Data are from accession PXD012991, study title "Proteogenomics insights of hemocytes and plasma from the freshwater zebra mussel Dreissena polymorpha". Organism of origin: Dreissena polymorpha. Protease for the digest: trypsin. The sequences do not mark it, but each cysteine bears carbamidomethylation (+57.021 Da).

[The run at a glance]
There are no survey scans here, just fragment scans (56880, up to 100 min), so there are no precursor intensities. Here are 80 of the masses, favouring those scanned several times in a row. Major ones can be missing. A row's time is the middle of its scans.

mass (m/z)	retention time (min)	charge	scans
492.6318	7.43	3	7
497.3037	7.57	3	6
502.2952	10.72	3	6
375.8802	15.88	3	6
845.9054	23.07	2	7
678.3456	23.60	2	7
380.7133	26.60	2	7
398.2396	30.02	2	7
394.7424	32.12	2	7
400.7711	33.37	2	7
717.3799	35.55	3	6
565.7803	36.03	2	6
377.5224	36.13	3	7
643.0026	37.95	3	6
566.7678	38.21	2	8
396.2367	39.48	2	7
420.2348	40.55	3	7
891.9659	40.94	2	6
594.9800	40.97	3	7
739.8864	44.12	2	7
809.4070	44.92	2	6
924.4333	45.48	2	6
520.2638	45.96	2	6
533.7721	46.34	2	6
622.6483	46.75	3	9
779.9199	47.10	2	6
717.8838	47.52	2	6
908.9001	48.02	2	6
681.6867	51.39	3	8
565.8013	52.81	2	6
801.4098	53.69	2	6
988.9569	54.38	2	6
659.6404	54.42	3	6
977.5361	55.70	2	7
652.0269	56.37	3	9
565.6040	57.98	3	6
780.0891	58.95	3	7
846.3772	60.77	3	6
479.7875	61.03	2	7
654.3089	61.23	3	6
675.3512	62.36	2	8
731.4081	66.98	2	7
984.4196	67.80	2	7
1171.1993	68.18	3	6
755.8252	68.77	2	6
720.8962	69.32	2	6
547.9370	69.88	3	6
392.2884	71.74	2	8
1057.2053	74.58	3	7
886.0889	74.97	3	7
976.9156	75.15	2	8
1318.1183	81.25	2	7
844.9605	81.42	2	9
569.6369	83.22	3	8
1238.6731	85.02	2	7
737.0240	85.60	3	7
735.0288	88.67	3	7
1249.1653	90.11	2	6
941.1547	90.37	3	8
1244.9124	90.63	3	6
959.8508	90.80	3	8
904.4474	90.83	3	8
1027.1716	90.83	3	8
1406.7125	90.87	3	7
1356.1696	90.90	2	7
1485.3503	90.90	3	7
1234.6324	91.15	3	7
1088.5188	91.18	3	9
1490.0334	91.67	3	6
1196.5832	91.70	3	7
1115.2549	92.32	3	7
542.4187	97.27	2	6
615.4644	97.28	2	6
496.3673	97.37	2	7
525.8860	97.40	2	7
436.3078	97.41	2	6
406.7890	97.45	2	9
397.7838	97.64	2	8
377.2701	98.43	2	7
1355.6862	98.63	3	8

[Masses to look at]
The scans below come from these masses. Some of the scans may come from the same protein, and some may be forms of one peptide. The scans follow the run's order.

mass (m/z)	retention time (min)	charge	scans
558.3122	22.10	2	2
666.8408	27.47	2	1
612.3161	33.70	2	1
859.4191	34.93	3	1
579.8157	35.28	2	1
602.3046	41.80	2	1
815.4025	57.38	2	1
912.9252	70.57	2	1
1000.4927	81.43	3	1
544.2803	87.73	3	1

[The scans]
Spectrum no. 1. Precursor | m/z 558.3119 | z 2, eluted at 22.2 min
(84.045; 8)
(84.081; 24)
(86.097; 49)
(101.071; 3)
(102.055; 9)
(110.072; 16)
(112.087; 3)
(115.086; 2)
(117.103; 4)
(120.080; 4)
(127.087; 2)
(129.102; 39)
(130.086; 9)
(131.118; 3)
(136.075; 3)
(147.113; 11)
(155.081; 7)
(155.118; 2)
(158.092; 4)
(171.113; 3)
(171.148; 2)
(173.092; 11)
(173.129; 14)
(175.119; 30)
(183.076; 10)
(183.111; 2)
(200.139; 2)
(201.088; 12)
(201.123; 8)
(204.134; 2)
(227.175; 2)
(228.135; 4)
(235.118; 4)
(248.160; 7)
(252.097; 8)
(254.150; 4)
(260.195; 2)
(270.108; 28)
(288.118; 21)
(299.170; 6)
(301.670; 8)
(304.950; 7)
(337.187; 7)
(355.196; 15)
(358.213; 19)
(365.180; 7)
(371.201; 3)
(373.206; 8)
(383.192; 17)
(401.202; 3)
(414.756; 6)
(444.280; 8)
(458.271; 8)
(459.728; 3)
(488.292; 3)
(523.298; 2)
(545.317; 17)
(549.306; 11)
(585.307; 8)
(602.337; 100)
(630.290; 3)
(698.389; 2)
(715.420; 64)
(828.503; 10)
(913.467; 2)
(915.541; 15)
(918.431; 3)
Annotated peaks: 175.12 = y(1)+ +R, 488.29 = y(4)+ +GQK, 545.32 = y(5)+ +G, 602.34 = y(6)+ +G, 301.67 = y(6)++, 715.42 = y(7)+ +L, 358.21 = y(7)++, 828.50 = y(8)+ +L, 414.76 = y(8)++, 915.54 = y(9)+ +S, 458.27 = y(9)++, 201.09 = b(2)+ +EA, 288.12 = b(3)+ +S, 401.20 = b(4)+ +L, 158.09 = y(1)-NH3+, 585.31 = y(6)-NH3+, 698.39 = y(7)-NH3+, 183.08 = b(2)-H2O+, 270.11 = b(3)-H2O+, 383.19 = b(4)-H2O+, 102.06 = a(1)+, 173.09 = a(2)+, 373.21 = a(4)+, 549.31 = p-H2O++, 171.11 = LG internal, 173.13 = SL-CO internal, 183.11 = SL-H2O internal, 201.12 = SL internal, 227.18 = LL internal, 228.14 = LGG internal, 371.20 = GGQK internal, 84.05 = imm E-H2O, 84.08 = imm K-NH3, 86.10 = imm L/I, 101.07 = imm Q, 112.09 = imm R-NH3
Proposed peptide: EASLLGGGQKR
Assignment confidence: 99%
Protein: Uncharacterized protein (DPMN_132493, A0A9D4FTZ2)

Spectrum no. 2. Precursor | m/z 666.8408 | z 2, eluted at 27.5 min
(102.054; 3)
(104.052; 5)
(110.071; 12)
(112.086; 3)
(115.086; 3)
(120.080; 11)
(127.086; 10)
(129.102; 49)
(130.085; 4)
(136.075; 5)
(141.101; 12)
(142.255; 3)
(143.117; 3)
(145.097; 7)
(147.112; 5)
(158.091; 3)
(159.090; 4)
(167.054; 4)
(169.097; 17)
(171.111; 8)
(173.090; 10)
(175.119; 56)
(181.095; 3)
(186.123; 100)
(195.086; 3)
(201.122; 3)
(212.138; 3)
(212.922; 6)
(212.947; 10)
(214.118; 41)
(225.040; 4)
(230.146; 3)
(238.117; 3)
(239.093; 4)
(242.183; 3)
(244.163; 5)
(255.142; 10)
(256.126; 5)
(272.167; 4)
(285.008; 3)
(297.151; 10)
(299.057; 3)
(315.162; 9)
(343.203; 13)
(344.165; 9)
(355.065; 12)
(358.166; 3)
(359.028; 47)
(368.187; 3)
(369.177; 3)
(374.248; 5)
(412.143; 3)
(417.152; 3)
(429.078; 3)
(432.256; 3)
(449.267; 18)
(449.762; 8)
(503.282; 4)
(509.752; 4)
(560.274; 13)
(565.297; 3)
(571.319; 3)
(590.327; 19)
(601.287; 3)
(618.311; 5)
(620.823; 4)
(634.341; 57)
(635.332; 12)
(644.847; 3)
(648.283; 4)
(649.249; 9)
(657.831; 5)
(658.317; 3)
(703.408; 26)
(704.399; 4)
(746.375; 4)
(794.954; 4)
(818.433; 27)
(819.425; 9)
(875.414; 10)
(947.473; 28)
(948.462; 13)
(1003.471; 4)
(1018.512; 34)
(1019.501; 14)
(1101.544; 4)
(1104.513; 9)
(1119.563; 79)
Annotated peaks: 175.12 = y(1)+ +R, 374.25 = y(3)+ +AK, 590.33 = y(5)+ +SE, 703.41 = y(6)+ +L, 818.43 = y(7)+ +D, 947.47 = y(8)+ +E, 1018.51 = y(9)+ +A, 509.75 = y(9)++, 1119.56 = y(10)+ +T, 214.12 = b(2)+ +NV, 315.16 = b(3)+ +T, 158.09 = y(1)-NH3+, 343.20 = y(6)-H2O++, 1101.54 = y(10)-H2O+, 297.15 = b(3)-H2O+, 368.19 = b(4)-H2O+, 369.18 = b(4)-NH3+, 186.12 = a(2)+, 657.83 = p-H2O++, 658.32 = p-NH3++, 145.10 = TA-CO internal, 173.09 = TA internal, 201.12 = VT internal, 102.05 = imm E, 112.09 = imm R-NH3
Proposed peptide: NVTAEDLSEAKR
Assignment confidence: 99%
Protein: Leucine-rich melanocyte differentiation-associated protein (DPMN_034380, A0A9D4RJP9)

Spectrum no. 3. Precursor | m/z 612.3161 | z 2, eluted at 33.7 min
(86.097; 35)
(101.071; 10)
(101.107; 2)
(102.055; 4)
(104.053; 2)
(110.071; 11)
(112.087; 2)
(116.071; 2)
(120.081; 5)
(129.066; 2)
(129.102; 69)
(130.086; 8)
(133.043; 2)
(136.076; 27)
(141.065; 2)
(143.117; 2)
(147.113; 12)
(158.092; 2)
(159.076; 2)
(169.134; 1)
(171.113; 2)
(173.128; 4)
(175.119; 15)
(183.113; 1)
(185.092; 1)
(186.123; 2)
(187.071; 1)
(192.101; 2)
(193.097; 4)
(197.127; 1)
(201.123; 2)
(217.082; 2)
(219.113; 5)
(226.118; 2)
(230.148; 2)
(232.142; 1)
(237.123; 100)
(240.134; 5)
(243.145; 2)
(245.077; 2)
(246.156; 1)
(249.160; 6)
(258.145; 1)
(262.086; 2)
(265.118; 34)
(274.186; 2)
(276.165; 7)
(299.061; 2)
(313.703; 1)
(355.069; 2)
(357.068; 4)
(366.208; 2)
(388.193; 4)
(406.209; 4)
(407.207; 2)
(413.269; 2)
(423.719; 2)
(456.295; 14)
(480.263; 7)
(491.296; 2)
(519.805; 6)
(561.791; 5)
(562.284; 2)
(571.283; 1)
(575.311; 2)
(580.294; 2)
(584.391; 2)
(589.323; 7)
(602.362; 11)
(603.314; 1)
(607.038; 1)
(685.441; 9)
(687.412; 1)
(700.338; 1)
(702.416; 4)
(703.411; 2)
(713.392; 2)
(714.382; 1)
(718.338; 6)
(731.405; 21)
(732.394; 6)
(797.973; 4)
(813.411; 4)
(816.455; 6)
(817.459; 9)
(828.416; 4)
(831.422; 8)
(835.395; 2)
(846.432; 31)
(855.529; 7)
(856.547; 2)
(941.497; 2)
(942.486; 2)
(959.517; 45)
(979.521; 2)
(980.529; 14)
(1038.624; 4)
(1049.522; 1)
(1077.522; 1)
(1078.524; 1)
Annotated peaks: 175.12 = y(1)+ +R, 274.19 = y(2)+ +V, 732.39 = y(6)+, 846.43 = y(7)+ +N, 423.72 = y(7)++, 959.52 = y(8)+ +L, 480.26 = y(8)++, 561.79 = y(9)++ +Y, 265.12 = b(2)+ +TY, 1049.52 = b(9)+, 158.09 = y(1)-NH3+, 714.38 = y(6)-H2O+, 828.42 = y(7)-H2O+, 941.50 = y(8)-H2O+, 942.49 = y(8)-NH3+, 237.12 = a(2)+, 603.31 = p-H2O++, 217.08 = SE internal, 86.10 = imm L/I, 102.06 = imm E, 112.09 = imm R-NH3, 136.08 = imm Y
Proposed peptide: TYLNSEIEVR
Assignment confidence: 75%
Protein: C3H1-type domain-containing protein (DPMN_101755, A0A9D4R9E8), if the peptide is right

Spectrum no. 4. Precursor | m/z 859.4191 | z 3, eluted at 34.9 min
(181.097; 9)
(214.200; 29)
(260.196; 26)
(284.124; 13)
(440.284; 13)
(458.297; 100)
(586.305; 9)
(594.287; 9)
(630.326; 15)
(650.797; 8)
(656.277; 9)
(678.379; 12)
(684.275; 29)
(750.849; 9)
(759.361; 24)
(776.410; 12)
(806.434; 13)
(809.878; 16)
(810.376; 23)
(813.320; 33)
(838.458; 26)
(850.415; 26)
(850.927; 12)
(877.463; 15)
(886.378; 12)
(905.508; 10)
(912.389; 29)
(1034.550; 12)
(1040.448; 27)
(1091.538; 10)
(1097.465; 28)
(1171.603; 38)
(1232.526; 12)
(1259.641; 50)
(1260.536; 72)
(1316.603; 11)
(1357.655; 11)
Annotated peaks: 776.41 = y(7)+, 877.46 = y(8)+ +T, 1091.54 = y(10)+ +DV, 1259.64 = y(12)+ +PA, 630.33 = y(12)++, 1316.60 = b(12)+
Proposed peptide: LNKEHAGSCAFTPADVTSEADVKK isolated at M+1
Assignment confidence: 60%
Protein: 3-hydroxyacyl-CoA dehydrogenase type-2 (DPMN_000491, A0A9D4RRT7), if the peptide is right

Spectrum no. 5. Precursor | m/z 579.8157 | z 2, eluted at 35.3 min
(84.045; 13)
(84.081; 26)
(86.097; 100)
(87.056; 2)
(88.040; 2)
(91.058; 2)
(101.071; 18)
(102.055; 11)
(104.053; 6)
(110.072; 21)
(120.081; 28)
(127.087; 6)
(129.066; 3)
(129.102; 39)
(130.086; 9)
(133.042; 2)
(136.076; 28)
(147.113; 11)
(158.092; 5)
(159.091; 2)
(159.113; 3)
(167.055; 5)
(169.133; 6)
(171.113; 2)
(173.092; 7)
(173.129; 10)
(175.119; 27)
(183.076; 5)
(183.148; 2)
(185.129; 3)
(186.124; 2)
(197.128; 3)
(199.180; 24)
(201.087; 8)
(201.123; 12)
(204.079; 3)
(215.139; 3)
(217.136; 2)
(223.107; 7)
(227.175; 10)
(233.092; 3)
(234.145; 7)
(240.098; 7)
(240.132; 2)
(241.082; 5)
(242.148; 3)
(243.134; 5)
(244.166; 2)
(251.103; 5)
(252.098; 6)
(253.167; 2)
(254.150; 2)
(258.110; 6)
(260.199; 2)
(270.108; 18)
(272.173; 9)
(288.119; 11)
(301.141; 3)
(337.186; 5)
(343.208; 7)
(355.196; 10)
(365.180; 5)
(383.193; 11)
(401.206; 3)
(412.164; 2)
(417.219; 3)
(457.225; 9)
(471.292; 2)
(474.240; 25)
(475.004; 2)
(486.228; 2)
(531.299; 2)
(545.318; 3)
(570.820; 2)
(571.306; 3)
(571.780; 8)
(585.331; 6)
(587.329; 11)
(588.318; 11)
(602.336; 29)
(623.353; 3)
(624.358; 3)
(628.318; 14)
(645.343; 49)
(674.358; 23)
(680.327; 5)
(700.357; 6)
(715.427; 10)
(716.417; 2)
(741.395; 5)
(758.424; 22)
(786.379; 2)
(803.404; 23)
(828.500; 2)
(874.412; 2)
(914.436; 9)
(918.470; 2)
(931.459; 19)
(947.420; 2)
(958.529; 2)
Against scan 1, the neutral mass is about 43.01 Da heavier. The peaks in common include that scan's b(2)+, b(3)+, b(4)+ and y(1)+. Moved by the same mass: scan 1's y(4)+ to 531.30, y(5)+ to 588.32, y(6)+ to 645.34, y(7)+ to 758.42, y(9)+ to 958.53.
Annotated peaks: 175.12 = y(1)+ +R, 531.30 = y(4)+ +GQK(+43.01), 588.32 = y(5)+ +G, 645.34 = y(6)+ +G, 758.42 = y(7)+ +L, 958.53 = y(9)+ +SL, 201.09 = b(2)+ +EA, 288.12 = b(3)+ +S, 401.21 = b(4)+ +L, 571.31 = b(6)+ +LG, 628.32 = b(7)+ +G, 158.09 = y(1)-NH3+, 741.40 = y(7)-NH3+, 183.08 = b(2)-H2O+, 270.11 = b(3)-H2O+, 383.19 = b(4)-H2O+, 102.06 = a(1)+, 173.09 = a(2)+, 570.82 = p-H2O++, 84.05 = imm E-H2O, 86.10 = imm L/I, 101.07 = imm Q
Proposed peptide: EASLLGGGQK(+43.01)R
Assignment confidence: 90%
Protein: Uncharacterized protein (DPMN_132493, A0A9D4FTZ2)

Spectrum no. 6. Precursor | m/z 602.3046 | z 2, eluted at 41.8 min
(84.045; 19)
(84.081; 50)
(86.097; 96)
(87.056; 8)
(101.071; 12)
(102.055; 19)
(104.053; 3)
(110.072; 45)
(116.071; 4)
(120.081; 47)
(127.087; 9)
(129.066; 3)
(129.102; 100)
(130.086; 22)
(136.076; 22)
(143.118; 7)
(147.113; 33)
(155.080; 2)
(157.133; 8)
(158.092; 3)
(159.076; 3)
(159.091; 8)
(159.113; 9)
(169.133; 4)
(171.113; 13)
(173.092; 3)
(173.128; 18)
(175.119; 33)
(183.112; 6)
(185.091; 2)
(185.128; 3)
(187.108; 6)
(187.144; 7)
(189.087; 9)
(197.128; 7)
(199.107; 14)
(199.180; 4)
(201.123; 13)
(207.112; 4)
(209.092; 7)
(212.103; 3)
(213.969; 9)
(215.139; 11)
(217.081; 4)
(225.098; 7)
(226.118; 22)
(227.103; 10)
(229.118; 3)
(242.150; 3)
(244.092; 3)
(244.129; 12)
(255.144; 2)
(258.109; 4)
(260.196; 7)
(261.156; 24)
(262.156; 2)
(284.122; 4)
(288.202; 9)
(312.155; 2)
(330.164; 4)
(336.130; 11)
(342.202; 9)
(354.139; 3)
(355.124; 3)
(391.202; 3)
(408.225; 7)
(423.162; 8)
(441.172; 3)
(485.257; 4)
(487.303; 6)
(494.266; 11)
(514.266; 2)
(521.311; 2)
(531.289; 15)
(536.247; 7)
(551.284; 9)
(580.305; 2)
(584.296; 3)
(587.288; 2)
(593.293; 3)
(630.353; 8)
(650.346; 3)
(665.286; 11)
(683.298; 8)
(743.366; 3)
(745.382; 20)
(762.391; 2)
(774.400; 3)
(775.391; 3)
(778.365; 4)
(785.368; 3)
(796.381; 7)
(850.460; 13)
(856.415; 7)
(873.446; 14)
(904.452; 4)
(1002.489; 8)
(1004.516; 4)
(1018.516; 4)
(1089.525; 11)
Annotated peaks: 147.11 = y(1)+ +K, 261.16 = y(2)+ +N, 408.23 = y(3)+ +F, 521.31 = y(4)+ +L, 650.35 = y(5)+ +E, 850.46 = y(7)+ +SL, 494.27 = y(8)++ +H, 217.08 = b(2)+ +ES, 354.14 = b(3)+ +H, 441.17 = b(4)+ +S, 683.30 = b(6)+ +LE, 796.38 = b(7)+ +L, 129.10 = y(1)-H2O+, 130.09 = y(1)-NH3+, 244.13 = y(2)-NH3+, 391.20 = y(3)-NH3+, 485.26 = y(8)-H2O++, 336.13 = b(3)-H2O+, 423.16 = b(4)-H2O+, 536.25 = b(5)-H2O+, 665.29 = b(6)-H2O+, 778.37 = b(7)-H2O+, 102.06 = a(1)+, 189.09 = a(2)+, 593.29 = p-H2O++, 312.16 = SLE-H2O internal, 330.16 = SLE internal, 84.05 = imm E-H2O, 84.08 = imm K-NH3, 86.10 = imm L/I, 87.06 = imm N, 110.07 = imm H, 120.08 = imm F
Proposed peptide: ESHSLELFNK
Assignment confidence: 99%
Protein: 3-hydroxyacyl-CoA dehydrogenase type-2 (DPMN_000491, A0A9D4RRT7)

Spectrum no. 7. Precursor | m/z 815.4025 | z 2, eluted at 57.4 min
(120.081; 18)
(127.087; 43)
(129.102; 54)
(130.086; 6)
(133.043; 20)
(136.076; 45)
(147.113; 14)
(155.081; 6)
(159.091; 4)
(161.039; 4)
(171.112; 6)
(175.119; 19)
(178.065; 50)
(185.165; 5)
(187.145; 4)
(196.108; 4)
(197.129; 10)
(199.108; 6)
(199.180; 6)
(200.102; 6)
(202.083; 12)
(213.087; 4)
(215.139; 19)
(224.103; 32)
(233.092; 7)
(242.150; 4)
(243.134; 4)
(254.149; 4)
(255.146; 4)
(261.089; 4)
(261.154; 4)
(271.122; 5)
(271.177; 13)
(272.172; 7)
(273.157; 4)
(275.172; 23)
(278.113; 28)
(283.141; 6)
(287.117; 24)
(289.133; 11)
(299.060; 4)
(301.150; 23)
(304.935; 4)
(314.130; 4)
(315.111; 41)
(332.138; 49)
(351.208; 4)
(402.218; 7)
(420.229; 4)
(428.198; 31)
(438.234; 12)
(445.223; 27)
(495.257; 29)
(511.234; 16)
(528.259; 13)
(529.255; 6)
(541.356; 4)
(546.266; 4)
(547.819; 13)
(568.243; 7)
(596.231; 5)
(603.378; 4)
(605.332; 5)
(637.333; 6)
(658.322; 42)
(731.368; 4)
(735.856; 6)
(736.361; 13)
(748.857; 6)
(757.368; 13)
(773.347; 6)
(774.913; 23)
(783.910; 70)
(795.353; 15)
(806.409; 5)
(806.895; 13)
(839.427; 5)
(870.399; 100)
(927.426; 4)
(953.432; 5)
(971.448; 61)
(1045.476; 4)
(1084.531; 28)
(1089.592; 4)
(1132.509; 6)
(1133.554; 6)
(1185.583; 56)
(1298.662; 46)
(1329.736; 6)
Annotated peaks: 147.11 = y(1)+ +K, 275.17 = y(3)+ +GA, 438.23 = y(4)+ +Y, 495.26 = y(5)+ +G, 658.32 = y(6)+ +Y, 773.35 = y(7)+ +D, 870.40 = y(8)+ +P, 971.45 = y(9)+ +T, 1084.53 = y(10)+ +I, 1185.58 = y(11)+ +T, 1298.66 = y(12)+ +L, 332.14 = b(2)+ +CK(+43.01), 445.22 = b(3)+ +L, 546.27 = b(4)+ +T, 129.10 = y(1)-H2O+, 130.09 = y(1)-NH3+, 953.43 = y(9)-H2O+, 314.13 = b(2)-H2O+, 315.11 = b(2)-NH3+, 428.20 = b(3)-NH3+, 528.26 = b(4)-H2O+, 420.23 = b(7)-H2O++, 133.04 = a(1)+, 806.90 = p-NH3++, 171.11 = TP-CO internal, 187.15 = LT-CO internal, 197.13 = LT-H2O internal, 199.11 = TP internal, 213.09 = PD internal, 215.14 = LT internal, 278.11 = GYG internal, 596.23 = PDYGY internal, 136.08 = imm Y
Proposed peptide: CK(+43.01)LTITPDYGYGAK
Assignment confidence: 90%
Protein: peptidylprolyl isomerase (DPMN_176995, A0A9D4EAW6)

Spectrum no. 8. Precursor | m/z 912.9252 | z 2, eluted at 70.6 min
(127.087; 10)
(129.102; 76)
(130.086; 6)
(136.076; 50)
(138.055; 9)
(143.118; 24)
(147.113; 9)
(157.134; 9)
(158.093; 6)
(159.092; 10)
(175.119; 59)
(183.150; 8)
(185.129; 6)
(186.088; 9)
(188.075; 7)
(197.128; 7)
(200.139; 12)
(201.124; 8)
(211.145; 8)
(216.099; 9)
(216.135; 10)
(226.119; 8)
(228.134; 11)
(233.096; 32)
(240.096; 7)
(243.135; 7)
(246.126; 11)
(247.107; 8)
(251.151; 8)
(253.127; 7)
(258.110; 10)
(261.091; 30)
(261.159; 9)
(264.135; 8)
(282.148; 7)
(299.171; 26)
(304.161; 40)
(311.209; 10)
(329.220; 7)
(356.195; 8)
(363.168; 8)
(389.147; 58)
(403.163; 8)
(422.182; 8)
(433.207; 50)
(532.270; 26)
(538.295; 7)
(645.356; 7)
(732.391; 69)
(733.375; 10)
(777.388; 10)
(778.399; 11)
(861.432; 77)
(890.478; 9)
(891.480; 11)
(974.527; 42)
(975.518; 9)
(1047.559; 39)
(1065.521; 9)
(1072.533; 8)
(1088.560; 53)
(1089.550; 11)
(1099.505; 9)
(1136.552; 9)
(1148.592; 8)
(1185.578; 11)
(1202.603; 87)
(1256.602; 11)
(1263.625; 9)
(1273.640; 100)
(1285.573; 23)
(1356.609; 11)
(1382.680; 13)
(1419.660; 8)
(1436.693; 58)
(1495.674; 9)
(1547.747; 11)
Annotated peaks: 175.12 = y(1)+ +R, 304.16 = y(2)+ +E, 433.21 = y(3)+ +E, 532.27 = y(4)+ +V, 645.36 = y(5)+ +L, 732.39 = y(6)+ +S, 861.43 = y(7)+ +E, 974.53 = y(8)+ +L, 1088.56 = y(9)+ +N, 1202.60 = y(10)+ +N, 1273.64 = y(11)+ +A, 1436.69 = y(12)+ +Y, 261.09 = b(2)+ +ME, 389.15 = b(3)+ +Q, 158.09 = y(1)-NH3+, 1185.58 = y(10)-NH3+, 1256.60 = y(11)-NH3+, 1419.66 = y(12)-NH3+, 1547.75 = y(13)-NH3+, 233.10 = a(2)+, 186.09 = AN internal, 200.14 = NL-CO internal, 201.12 = SL internal, 228.13 = NL internal, 240.10 = EQ-H2O internal, 243.14 = LE internal, 258.11 = EQ internal, 363.17 = QYA internal, 136.08 = imm Y
Proposed peptide: MEQYANNLESLVEER
Assignment confidence: 99%
Protein: Guanylate cyclase (DPMN_031142, A0A9D4RGU3)

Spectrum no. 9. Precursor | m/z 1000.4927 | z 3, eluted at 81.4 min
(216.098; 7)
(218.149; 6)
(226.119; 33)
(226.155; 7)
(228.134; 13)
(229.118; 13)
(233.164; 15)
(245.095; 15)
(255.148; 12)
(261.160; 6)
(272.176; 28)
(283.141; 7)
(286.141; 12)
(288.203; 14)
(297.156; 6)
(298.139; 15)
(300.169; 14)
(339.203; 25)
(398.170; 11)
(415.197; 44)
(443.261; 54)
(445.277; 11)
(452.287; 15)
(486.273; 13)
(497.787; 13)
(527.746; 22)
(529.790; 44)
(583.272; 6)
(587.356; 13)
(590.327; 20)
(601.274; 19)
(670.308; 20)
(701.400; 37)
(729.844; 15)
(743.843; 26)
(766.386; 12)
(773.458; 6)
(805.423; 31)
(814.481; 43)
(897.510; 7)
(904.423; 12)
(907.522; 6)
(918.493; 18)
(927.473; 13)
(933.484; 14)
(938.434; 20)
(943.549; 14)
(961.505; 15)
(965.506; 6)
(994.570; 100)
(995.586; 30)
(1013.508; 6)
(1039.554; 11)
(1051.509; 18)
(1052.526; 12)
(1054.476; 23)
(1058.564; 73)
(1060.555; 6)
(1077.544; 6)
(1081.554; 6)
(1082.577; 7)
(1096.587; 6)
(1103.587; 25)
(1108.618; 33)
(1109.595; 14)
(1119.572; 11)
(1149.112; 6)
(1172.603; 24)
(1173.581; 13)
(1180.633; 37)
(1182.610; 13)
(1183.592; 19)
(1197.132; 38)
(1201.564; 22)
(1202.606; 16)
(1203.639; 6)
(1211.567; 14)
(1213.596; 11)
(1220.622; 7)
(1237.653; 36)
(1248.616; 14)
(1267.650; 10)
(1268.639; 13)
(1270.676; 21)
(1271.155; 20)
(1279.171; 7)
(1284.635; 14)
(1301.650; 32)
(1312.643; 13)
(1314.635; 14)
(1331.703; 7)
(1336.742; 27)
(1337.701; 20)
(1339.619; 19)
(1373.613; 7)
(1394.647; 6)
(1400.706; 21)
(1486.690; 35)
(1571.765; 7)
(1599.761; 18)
Annotated peaks: 288.20 = y(2)+ +IR, 587.36 = y(5)+ +GEI, 701.40 = y(6)+ +N, 814.48 = y(7)+ +I, 961.51 = y(8)+ +M(+15.99), 1058.56 = y(9)+ +P, 529.79 = y(9)++, 1172.60 = y(10)+ +N, 1301.65 = y(11)+ +E, 1400.71 = y(12)+ +V, 286.14 = b(3)+ +LGD, 583.27 = b(6)+ +PAE, 938.43 = b(9)+ +FAH, 1051.51 = b(10)+ +L, 1211.57 = b(11)+ +C, 1339.62 = b(12)+ +Q, 670.31 = b(12)++, 1486.69 = b(13)+ +F, 743.84 = b(13)++, 1599.76 = b(14)+ +I, 897.51 = y(8)-CH4SO+, 994.57 = y(9)-CH4SO+, 497.79 = y(9)-CH4SO++, 1108.62 = y(10)-CH4SO+, 1237.65 = y(11)-CH4SO+, 1284.64 = y(11)-NH3+, 1571.77 = a(14)+, 298.14 = PAE internal
Proposed peptide: LGDPAEFAHLCQFIVENPM(+15.99)INGEIIR
Assignment confidence: 99%
Protein: 3-hydroxyacyl-CoA dehydrogenase type-2 (DPMN_000491, A0A9D4RRT7)

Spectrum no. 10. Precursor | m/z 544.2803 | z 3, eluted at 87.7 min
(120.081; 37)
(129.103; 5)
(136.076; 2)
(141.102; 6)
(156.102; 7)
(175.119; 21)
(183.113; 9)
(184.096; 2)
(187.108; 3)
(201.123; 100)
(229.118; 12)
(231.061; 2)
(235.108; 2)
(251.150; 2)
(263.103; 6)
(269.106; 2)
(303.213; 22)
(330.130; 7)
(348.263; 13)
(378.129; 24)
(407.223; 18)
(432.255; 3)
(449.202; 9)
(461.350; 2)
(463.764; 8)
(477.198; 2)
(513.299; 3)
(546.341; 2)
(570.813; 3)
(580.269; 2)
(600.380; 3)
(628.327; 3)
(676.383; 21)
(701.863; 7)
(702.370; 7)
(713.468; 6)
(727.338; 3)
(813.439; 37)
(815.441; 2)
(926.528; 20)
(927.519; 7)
Annotated peaks: 175.12 = y(1)+ +R, 303.21 = y(2)+ +K, 432.26 = y(3)+ +E, 676.38 = y(5)+ +ML, 813.44 = y(6)+ +H, 407.22 = y(6)++, 926.53 = y(7)+ +I, 463.76 = y(7)++, 513.30 = y(8)++ +V, 570.81 = y(9)++ +D, 628.33 = y(10)++ +D, 701.86 = y(11)++ +F, 229.12 = b(2)+ +DL, 201.12 = a(2)+, 231.06 = DD internal, 235.11 = FD-CO internal, 251.15 = IH internal, 263.10 = FD internal, 269.11 = HM internal, 330.13 = DDV internal, 378.13 = FDD internal, 477.20 = FDDV internal, 120.08 = imm F, 702.37 = y(11)++ isotope
Proposed peptide: DLFDDVIHMLEKR
Assignment confidence: 99%
Protein: Pre-mRNA-processing factor 40 homolog B (DPMN_063270, A0A9D4CBB7)

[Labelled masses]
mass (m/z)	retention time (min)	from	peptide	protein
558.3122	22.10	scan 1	EASLLGGGQKR	Uncharacterized protein (A0A9D4FTZ2)
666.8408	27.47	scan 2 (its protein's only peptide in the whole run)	NVTAEDLSEAKR	Leucine-rich melanocyte differentiation-associated protein (A0A9D4RJP9) (rests on one peptide)
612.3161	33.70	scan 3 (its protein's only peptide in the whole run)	TYLNSEIEVR (uncertain)	C3H1-type domain-containing protein (A0A9D4R9E8), if the peptide is right (rests on one peptide)
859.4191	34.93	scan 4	LNKEHAGSCAFTPADVTSEADVKK isolated at M+1 (uncertain)	3-hydroxyacyl-CoA dehydrogenase type-2 (A0A9D4RRT7), if the peptide is right
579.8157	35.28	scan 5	EASLLGGGQK(+43.01)R	Uncharacterized protein (A0A9D4FTZ2)
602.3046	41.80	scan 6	ESHSLELFNK	3-hydroxyacyl-CoA dehydrogenase type-2 (A0A9D4RRT7)
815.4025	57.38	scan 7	CK(+43.01)LTITPDYGYGAK	peptidylprolyl isomerase (A0A9D4EAW6)
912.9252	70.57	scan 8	MEQYANNLESLVEER	Guanylate cyclase (A0A9D4RGU3)
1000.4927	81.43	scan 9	LGDPAEFAHLCQFIVENPM(+15.99)INGEIIR	3-hydroxyacyl-CoA dehydrogenase type-2 (A0A9D4RRT7)
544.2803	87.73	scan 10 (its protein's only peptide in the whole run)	DLFDDVIHMLEKR	Pre-mRNA-processing factor 40 homolog B (A0A9D4CBB7) (rests on one peptide)

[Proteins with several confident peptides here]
- Scans 6 and 9: 2 peptides of 3-hydroxyacyl-CoA dehydrogenase type-2 (DPMN_000491, A0A9D4RRT7). These scans cover residues 110-119 and 231-256 of its 265 residues. Scan 4 may belong here too.